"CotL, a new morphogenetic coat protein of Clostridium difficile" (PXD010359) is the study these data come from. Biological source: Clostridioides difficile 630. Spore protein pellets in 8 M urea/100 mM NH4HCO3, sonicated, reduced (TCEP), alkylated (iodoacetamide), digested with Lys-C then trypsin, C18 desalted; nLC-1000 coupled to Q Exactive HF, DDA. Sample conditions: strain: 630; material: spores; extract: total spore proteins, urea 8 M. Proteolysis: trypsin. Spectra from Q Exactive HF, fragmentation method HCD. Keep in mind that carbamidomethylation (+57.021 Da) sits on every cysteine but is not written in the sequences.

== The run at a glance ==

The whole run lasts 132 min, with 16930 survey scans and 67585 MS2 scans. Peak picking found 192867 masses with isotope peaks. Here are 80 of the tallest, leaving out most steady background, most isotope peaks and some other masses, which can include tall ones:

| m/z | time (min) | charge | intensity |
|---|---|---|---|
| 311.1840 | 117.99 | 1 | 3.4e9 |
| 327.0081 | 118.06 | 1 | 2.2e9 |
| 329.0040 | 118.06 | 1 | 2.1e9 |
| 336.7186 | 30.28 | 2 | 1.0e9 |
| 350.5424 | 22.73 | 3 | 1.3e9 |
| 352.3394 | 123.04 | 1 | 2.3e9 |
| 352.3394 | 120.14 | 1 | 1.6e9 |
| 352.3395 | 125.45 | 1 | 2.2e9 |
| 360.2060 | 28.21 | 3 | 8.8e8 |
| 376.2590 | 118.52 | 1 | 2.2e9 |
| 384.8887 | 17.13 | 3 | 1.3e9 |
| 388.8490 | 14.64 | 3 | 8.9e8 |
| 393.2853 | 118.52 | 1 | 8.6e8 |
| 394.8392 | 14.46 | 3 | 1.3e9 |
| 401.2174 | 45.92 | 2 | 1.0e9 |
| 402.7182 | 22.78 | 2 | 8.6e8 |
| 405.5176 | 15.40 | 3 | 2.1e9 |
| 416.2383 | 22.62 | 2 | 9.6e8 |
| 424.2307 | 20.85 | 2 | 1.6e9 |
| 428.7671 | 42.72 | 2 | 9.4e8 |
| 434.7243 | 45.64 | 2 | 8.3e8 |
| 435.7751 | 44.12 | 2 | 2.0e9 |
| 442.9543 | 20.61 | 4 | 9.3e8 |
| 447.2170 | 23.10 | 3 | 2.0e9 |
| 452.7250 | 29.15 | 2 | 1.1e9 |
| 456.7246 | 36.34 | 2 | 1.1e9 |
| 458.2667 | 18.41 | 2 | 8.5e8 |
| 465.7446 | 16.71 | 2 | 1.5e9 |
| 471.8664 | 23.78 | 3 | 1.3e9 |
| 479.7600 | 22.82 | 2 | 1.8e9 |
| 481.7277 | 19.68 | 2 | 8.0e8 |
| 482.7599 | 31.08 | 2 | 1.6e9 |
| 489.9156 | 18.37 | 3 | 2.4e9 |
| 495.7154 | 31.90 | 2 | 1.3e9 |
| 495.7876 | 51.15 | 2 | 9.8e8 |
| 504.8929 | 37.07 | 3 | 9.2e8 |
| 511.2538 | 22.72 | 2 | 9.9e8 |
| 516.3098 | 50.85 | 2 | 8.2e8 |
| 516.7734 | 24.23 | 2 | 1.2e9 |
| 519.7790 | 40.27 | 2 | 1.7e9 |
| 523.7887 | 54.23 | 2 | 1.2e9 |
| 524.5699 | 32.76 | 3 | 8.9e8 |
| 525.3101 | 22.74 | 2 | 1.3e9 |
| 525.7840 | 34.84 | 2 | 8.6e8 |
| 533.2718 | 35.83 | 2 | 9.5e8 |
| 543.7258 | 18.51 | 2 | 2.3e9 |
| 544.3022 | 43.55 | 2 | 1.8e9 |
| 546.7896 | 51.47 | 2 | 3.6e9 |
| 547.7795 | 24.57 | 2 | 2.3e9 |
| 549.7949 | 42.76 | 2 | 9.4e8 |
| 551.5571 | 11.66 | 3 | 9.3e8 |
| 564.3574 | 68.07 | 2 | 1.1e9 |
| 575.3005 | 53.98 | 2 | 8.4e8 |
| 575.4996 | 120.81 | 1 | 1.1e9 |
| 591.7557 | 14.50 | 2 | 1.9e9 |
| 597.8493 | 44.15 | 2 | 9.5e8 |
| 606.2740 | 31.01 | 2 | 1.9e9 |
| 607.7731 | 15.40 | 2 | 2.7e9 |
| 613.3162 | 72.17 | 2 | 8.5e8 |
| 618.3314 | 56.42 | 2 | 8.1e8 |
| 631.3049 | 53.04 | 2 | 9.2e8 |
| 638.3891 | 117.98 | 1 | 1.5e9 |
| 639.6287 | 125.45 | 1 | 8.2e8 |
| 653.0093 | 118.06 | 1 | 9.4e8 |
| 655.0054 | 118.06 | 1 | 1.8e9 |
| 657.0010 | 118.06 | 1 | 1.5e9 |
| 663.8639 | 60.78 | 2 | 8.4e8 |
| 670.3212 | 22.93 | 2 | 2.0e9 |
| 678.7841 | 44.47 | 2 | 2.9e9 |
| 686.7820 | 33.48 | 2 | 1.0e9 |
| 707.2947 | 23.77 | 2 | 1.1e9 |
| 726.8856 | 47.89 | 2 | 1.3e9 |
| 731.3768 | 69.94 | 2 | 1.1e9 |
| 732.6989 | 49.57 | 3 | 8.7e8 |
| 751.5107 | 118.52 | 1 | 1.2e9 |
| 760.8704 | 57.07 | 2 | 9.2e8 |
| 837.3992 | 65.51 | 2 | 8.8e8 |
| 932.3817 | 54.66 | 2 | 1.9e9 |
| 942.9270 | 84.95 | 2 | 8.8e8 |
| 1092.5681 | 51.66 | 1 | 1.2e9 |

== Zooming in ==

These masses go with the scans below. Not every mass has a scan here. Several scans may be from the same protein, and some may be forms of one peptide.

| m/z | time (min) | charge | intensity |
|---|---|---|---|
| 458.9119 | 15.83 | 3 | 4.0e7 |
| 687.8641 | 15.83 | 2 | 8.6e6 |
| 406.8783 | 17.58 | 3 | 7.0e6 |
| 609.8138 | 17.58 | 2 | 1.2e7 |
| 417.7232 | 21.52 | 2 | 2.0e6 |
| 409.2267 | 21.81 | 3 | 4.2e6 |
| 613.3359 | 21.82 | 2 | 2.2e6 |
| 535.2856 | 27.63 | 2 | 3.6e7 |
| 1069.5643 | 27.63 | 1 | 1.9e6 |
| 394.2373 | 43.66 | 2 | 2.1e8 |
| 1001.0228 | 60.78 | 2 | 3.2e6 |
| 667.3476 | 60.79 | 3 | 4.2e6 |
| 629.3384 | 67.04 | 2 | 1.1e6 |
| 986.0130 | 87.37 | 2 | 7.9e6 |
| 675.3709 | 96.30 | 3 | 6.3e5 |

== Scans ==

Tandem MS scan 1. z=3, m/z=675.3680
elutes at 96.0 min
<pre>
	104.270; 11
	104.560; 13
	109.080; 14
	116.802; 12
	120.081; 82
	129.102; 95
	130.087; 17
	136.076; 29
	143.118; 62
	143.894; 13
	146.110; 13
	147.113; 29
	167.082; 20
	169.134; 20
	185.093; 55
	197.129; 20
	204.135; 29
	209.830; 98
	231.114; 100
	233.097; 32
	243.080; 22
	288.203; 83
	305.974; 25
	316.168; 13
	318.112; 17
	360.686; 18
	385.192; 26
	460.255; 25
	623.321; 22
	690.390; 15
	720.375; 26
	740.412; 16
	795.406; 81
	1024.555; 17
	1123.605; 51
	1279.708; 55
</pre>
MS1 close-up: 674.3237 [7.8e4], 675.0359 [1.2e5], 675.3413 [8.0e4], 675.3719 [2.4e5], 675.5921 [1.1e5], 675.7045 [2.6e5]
Peptide matches: {"EMGILTVGVVTKPFAFEGK picked at isotope +1": "90%"}
Ion assignments: 120.081 (immonium F), 129.102 (y1-H2O), 130.087 (y1-NH3), 147.113 (y1), 204.135 (y2), 233.097 (a2), 243.080 (b2-H2O), 316.168 (internal PFA), 318.112 (b3), 740.412 (y14^2+), 795.406 (y7), 1024.555 (y9), 1123.605 (y10), 1279.708 (y12)

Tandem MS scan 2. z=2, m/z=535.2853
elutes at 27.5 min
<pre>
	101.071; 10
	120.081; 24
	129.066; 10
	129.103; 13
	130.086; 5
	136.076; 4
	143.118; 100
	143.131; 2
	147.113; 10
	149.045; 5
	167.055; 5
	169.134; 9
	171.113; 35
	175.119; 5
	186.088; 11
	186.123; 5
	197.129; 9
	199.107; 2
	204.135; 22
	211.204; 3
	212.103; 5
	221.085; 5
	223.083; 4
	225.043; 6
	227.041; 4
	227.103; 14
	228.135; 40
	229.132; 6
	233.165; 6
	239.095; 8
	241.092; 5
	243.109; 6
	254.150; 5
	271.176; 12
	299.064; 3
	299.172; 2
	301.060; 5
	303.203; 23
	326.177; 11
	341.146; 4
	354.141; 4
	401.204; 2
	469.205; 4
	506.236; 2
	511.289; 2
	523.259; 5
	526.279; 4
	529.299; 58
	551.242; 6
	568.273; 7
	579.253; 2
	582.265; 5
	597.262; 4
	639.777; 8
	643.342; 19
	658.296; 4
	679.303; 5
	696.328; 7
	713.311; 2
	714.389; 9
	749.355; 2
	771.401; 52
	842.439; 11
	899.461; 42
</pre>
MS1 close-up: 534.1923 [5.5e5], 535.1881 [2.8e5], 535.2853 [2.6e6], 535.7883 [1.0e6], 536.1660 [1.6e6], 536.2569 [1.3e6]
Peptide matches: {"GLGAGANPEVGK": "99%"}
Ion assignments: 101.071 (internal GA-CO), 129.066 (internal GA), 129.103 (y1-H2O), 130.086 (y1-NH3), 143.118 (a2), 147.113 (y1), 171.113 (b2), 186.088 (internal AN), 186.123 (y2-H2O), 199.107 (internal PE-CO), 204.135 (y2), 212.103 (internal NP), 227.103 (internal PE), 228.135 (b3), 243.109 (internal GAN), 271.176 (a4), 299.172 (b4), 303.203 (y3), 341.146 (internal NPE), 511.289 (y5-H2O), 523.259 (b7-H2O), 526.279 (parent-H2O^2+), 529.299 (y5), 643.342 (y6), 749.355 (b9-H2O), 771.401 (y8), 842.439 (y9), 899.461 (y10)

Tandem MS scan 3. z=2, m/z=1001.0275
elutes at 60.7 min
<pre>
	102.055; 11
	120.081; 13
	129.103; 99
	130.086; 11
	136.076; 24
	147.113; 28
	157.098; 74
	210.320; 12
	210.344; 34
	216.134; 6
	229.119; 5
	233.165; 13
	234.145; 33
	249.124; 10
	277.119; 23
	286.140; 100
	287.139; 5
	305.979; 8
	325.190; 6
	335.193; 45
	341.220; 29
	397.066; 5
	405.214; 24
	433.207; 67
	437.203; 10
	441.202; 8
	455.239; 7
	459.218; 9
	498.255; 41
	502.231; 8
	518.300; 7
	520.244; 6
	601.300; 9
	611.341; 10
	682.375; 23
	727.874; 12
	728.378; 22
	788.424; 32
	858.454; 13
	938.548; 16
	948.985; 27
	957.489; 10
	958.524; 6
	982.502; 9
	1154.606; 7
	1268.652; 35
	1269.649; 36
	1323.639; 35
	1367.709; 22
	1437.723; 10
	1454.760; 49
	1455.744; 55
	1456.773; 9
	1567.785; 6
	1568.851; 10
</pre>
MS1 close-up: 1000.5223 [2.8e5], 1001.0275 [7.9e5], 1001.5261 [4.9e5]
Peptide matches: {"GVEFISVNTDKQALYTSK picked at isotope +1": "90%"}
Ion assignments: 102.055 (immonium E), 120.081 (immonium F), 129.103 (a2), 130.086 (y1-NH3), 136.076 (immonium Y), 147.113 (y1), 157.098 (b2), 216.134 (y2-H2O), 229.119 (internal VE), 234.145 (y2), 249.124 (internal EF-CO), 277.119 (internal EF), 286.140 (b3), 335.193 (y3), 405.214 (a4), 433.207 (b4), 459.218 (internal NTDK), 498.255 (y4), 611.341 (y5), 682.375 (y6), 727.874 (y13^2+), 728.378 (y13^2+ isotope), 1154.606 (y10), 1268.652 (y11), 1269.649 (y11 isotope), 1367.709 (y12), 1437.723 (y13-NH3), 1454.760 (y13)

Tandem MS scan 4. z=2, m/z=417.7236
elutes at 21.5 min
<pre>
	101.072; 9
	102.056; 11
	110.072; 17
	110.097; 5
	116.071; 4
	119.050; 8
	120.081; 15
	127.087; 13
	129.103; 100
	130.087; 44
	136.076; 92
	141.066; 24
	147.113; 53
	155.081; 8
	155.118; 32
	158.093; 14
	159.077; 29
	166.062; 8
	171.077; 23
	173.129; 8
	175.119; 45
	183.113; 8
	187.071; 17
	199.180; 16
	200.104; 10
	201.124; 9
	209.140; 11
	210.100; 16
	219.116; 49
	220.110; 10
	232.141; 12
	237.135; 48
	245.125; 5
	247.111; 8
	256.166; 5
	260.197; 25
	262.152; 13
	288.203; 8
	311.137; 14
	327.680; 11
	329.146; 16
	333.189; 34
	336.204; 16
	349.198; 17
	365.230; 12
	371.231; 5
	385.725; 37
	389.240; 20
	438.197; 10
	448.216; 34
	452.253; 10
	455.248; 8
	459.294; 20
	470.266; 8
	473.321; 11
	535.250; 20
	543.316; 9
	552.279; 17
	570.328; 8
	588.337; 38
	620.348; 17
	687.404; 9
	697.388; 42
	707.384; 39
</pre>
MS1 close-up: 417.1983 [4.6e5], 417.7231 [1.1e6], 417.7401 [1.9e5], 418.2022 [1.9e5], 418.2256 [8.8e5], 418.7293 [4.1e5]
Peptide matches: {"M[+15.9949]VEAQLK": "99%"}
Ion assignments: 101.072 (immonium Q), 102.056 (immonium E), 129.103 (y1-H2O), 130.087 (y1-NH3), 147.113 (y1), 183.113 (b2-CH4SO), 219.116 (a2), 247.111 (b2), 260.197 (y2), 371.231 (y3-NH3), 385.725 (parent-CH4SO^2+), 459.294 (y4), 570.328 (y5-H2O), 588.337 (y5), 687.404 (y6)

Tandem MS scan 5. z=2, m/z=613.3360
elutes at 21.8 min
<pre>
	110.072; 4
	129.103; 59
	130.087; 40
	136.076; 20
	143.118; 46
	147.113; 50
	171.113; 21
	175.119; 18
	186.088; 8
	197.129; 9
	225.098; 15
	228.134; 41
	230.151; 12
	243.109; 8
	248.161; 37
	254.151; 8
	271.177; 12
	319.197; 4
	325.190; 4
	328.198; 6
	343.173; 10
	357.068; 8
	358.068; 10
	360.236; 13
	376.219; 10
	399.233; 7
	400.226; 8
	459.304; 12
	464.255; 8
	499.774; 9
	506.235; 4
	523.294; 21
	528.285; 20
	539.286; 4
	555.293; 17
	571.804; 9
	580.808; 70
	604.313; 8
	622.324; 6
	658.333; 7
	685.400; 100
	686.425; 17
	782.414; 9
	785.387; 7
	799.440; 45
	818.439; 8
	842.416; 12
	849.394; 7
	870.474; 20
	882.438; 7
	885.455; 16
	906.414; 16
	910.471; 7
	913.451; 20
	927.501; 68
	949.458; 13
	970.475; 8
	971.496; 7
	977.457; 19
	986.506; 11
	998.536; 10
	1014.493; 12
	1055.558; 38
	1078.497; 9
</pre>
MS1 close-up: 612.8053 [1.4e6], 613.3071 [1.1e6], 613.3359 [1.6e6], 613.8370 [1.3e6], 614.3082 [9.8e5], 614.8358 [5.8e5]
Against scan 2, this peptide measures about 156.10 Da heavier. Shared peaks include that scan's b2 and b3. Shifted by that mass: scan 2's y2 to 360.236 (y3 here), y3 to 459.304 (y4 here), y5 to 685.400 (y6 here), y6 to 799.440 (y7 here), y8 to 927.501 (y9 here).
Peptide matches: {"GLGAGANPEVGKR": "99%"}
Ion assignments: 143.118 (a2), 171.113 (b2), 175.119 (y1), 186.088 (internal AN), 228.134 (b3), 243.109 (internal GAN), 360.236 (y3), 400.226 (y7^2+), 459.304 (y4), 464.255 (y9^2+), 499.774 (y10^2+), 528.285 (y11^2+), 685.400 (y6), 782.414 (y7-NH3), 799.440 (y7), 870.474 (y8), 910.471 (y9-NH3), 927.501 (y9), 998.536 (y10), 1055.558 (y11)

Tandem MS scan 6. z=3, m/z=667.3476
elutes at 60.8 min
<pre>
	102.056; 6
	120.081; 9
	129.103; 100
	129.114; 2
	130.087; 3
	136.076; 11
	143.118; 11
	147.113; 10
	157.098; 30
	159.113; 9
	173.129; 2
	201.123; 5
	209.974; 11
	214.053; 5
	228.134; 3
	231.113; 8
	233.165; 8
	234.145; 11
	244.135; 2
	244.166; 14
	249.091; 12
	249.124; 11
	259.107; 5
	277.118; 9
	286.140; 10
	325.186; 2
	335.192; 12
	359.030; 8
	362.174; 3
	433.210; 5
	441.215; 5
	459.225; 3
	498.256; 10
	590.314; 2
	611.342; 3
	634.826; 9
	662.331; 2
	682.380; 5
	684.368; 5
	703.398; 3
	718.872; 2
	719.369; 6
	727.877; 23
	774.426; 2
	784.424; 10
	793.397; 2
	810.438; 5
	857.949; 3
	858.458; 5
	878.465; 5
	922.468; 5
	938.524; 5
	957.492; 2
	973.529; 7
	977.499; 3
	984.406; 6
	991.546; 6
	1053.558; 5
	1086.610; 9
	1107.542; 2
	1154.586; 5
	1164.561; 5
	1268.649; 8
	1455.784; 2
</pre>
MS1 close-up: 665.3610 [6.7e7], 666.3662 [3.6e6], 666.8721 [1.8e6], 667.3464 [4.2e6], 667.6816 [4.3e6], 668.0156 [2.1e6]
Peptide matches: {"GVEFISVNTDKQALYTSK": "99%"}
Ion assignments: 102.056 (immonium E), 120.081 (immonium F), 129.103 (a2), 130.087 (y1-NH3), 136.076 (immonium Y), 147.113 (y1), 157.098 (b2), 173.129 (internal IS-CO), 201.123 (internal IS), 234.145 (y2), 249.124 (internal EF-CO), 259.107 (internal EF-H2O), 277.118 (internal EF), 286.140 (b3), 335.192 (y3), 433.210 (b4), 498.256 (y4), 611.342 (y5), 634.826 (y11^2+), 682.380 (y6), 684.368 (y12^2+), 718.872 (y13-H2O^2+), 719.369 (y13-NH3^2+), 727.877 (y13^2+), 784.424 (y14^2+), 793.397 (y7-NH3), 810.438 (y7), 857.949 (y15^2+), 858.458 (y15^2+ isotope), 922.468 (y16^2+), 938.524 (y8), 1053.558 (y9), 1154.586 (y10), 1268.649 (y11)

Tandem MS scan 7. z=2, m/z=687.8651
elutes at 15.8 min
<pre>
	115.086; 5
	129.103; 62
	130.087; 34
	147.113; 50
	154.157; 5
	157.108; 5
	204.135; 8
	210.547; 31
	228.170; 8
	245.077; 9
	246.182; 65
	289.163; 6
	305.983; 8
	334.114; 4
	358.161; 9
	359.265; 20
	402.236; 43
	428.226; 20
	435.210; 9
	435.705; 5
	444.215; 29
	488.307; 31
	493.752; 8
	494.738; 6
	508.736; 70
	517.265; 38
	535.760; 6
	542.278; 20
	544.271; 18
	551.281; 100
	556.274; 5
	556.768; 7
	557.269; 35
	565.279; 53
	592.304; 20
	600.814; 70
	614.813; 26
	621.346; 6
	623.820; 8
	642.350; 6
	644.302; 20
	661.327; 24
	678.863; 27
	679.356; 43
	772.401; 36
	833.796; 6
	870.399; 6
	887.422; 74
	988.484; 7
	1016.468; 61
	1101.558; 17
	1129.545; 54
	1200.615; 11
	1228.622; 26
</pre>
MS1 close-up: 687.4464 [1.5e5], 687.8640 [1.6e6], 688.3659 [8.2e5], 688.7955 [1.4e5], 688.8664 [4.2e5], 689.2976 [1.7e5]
Peptide matches: {"RAAEESKDEIVK": "99%"}
Ion assignments: 129.103 (y1-H2O), 130.087 (y1-NH3), 147.113 (y1), 228.170 (y2-H2O), 245.077 (internal DE), 246.182 (y2), 358.161 (internal DEI), 359.265 (y3), 428.226 (b4), 435.210 (b8-H2O^2+), 435.705 (b8-NH3^2+), 444.215 (b8^2+), 488.307 (y4), 508.736 (b9^2+), 556.274 (b10-H2O^2+), 556.768 (b10-NH3^2+), 557.269 (b5), 565.279 (b10^2+), 600.814 (y11-H2O^2+), 614.813 (b11^2+), 644.302 (b6), 678.863 (parent-H2O^2+), 679.356 (parent-NH3^2+), 772.401 (b7), 870.399 (b8-NH3), 887.422 (b8), 1016.468 (b9), 1101.558 (a10), 1129.545 (b10), 1200.615 (y11-H2O), 1228.622 (b11)

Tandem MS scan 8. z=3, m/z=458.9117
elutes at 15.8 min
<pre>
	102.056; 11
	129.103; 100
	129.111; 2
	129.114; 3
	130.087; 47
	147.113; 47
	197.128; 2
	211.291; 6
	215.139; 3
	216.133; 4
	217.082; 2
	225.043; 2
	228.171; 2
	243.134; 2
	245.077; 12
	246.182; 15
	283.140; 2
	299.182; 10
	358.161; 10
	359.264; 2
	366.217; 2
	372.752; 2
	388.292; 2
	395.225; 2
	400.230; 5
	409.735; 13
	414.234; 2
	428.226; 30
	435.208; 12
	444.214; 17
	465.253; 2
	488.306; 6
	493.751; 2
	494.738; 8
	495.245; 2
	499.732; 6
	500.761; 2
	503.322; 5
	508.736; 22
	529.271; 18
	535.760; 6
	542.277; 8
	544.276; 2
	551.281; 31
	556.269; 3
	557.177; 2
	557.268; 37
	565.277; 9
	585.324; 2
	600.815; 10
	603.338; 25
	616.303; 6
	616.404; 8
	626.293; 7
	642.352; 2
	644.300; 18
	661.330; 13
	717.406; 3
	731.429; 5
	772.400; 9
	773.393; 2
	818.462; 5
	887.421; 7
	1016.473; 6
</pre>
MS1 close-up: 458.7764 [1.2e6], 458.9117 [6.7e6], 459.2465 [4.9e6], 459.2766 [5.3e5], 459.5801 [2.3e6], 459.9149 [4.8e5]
The same neutral mass as scan 7, at another charge and at about the same time. The peaks in common include that scan's b8^2+, b9, b9^2+, b10^2+, y1, y2, y3 and y4.
Peptide matches: {"RAAEESKDEIVK": "99%"}
Ion assignments: 102.056 (immonium E), 129.103 (y1-H2O), 129.114 (a1), 130.087 (y1-NH3), 147.113 (y1), 215.139 (internal EI-CO), 216.133 (internal SK), 217.082 (internal ES), 228.171 (y2-H2O), 243.134 (internal EI), 245.077 (internal DE), 246.182 (y2), 299.182 (b3), 358.161 (internal DEI), 359.264 (y3), 366.217 (y6^2+), 400.230 (a4), 409.735 (y7^2+), 428.226 (b4), 435.208 (b8-H2O^2+), 444.214 (b8^2+), 465.253 (y8-H2O^2+), 488.306 (y4), 499.732 (b9-H2O^2+), 508.736 (b9^2+), 529.271 (a5), 556.269 (b10-H2O^2+), 557.268 (b5), 565.277 (b10^2+), 585.324 (y5-H2O), 600.815 (y11-H2O^2+), 603.338 (y5), 616.303 (a6), 626.293 (b6-H2O), 644.300 (b6), 731.429 (y6), 772.400 (b7), 818.462 (y7), 887.421 (b8), 1016.473 (b9)
Likely interfering peptide: GDKIDLKK (2+), giving 388.292 (y3), 414.234 (b4), 503.322 (y4), 616.404 (y5)

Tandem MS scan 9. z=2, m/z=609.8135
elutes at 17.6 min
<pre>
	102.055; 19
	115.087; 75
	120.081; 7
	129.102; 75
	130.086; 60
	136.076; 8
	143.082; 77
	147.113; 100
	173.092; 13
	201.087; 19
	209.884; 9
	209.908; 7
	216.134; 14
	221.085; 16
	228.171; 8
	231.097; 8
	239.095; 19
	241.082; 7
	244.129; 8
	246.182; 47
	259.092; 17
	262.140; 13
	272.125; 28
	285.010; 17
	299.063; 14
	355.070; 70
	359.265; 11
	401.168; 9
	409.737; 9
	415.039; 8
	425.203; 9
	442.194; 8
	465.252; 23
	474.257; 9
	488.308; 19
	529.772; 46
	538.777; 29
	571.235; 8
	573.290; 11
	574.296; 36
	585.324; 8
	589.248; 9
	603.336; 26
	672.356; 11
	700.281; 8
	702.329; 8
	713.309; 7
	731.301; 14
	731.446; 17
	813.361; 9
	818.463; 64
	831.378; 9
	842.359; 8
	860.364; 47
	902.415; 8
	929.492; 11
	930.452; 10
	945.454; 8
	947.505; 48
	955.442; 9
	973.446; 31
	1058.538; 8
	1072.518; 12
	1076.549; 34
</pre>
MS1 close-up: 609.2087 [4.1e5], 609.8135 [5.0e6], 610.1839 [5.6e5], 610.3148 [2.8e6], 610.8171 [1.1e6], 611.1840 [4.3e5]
Compared with scan 8, this peptide measures about 156.10 Da lighter. Recurring here: scan 8's y1, y2, y3, y4, y5, y7 and y7^2+. Moved by the same mass: scan 8's b3 to 143.082 (b2 here), b4 to 272.125 (b3 here), b5 to 401.168 (b4 here), b9 to 860.364 (b8 here).
Peptide matches: {"AAEESKDEIVK": "99%"}
Ion assignments: 102.055 (immonium E), 115.087 (a2), 129.102 (y1-H2O), 130.086 (y1-NH3), 143.082 (b2), 147.113 (y1), 173.092 (internal AE-CO), 201.087 (internal AE), 216.134 (internal SK), 228.171 (y2-H2O), 231.097 (internal EE-CO), 241.082 (internal EE-H2O), 244.129 (a3), 246.182 (y2), 259.092 (internal EE), 272.125 (b3), 359.265 (y3), 401.168 (b4), 409.737 (y7^2+), 465.252 (y8-H2O^2+), 474.257 (y8^2+), 488.308 (y4), 529.772 (y9-H2O^2+), 538.777 (y9^2+), 574.296 (y10^2+), 585.324 (y5-H2O), 603.336 (y5), 713.309 (b7-H2O), 818.463 (y7), 842.359 (b8-H2O), 860.364 (b8), 929.492 (y8-H2O), 945.454 (a9), 947.505 (y8), 955.442 (b9-H2O), 973.446 (b9), 1058.538 (y9-H2O), 1072.518 (b10), 1076.549 (y9)

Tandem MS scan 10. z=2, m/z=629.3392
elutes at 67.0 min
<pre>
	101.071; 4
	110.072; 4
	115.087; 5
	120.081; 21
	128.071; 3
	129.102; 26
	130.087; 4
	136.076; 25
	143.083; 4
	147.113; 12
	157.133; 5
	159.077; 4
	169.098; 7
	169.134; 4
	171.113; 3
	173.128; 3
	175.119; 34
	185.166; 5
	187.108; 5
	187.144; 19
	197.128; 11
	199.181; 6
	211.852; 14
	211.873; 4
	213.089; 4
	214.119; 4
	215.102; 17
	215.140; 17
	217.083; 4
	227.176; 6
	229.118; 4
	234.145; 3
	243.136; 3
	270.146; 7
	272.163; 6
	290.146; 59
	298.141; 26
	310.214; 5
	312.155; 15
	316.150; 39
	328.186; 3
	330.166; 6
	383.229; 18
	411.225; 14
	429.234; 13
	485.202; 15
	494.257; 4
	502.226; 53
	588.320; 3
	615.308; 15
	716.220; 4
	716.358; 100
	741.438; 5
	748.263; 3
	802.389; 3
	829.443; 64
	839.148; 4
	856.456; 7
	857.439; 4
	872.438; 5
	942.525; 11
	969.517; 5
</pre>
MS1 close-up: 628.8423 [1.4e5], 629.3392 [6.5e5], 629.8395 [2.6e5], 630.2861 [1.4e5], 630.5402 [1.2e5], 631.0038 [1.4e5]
Peptide matches: {"VDTLITIPN[+0.9840]DR": "99%"}
Ion assignments: 175.119 (y1), 187.108 (a2), 187.144 (internal TL-CO), 197.128 (internal TL-H2O), 199.181 (internal LI-CO), 213.089 (internal PN[+0.9840]), 215.102 (b2), 215.140 (internal TL), 217.083 (internal DT), 227.176 (internal LI), 290.146 (y2), 298.141 (b3-H2O), 312.155 (internal DTL-H2O), 316.150 (b3), 330.166 (internal DTL), 411.225 (b4-H2O), 429.234 (b4), 485.202 (y4-NH3), 502.226 (y4), 615.308 (y5), 716.358 (y6), 829.443 (y7), 942.525 (y8)

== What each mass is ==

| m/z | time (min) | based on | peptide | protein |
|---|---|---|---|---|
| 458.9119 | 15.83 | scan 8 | RAAEESKDEIVK | ftsZ |
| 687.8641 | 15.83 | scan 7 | RAAEESKDEIVK | ftsZ |
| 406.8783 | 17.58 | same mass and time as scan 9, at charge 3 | AAEESKDEIVK | ftsZ |
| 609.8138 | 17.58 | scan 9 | AAEESKDEIVK | ftsZ |
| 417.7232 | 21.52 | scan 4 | M[+15.9949]VEAQLK | ftsZ |
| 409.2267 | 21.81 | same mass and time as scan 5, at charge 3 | GLGAGANPEVGKR | ftsZ |
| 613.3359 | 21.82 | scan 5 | GLGAGANPEVGKR | ftsZ |
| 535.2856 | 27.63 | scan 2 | GLGAGANPEVGK | ftsZ |
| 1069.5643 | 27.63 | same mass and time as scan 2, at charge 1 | GLGAGANPEVGK | ftsZ |
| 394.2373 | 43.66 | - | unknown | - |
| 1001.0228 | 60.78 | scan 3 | GVEFISVNTDKQALYTSK picked at isotope +1 | ftsZ |
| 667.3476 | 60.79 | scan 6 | GVEFISVNTDKQALYTSK | ftsZ |
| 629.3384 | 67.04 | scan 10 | VDTLITIPN[+0.9840]DR | ftsZ |
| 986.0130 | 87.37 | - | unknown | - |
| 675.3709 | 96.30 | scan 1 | EMGILTVGVVTKPFAFEGK picked at isotope +1 | ftsZ |

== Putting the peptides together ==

- Scans 1, 2, 3, 4, 5, 6, 7, 8, 9 and 10: 8 peptides of Cell division protein FtsZ (ftsZ, Q182X9). These scans cover residues 31-55, 69-92, 124-142 and 159-169 of its 386 residues.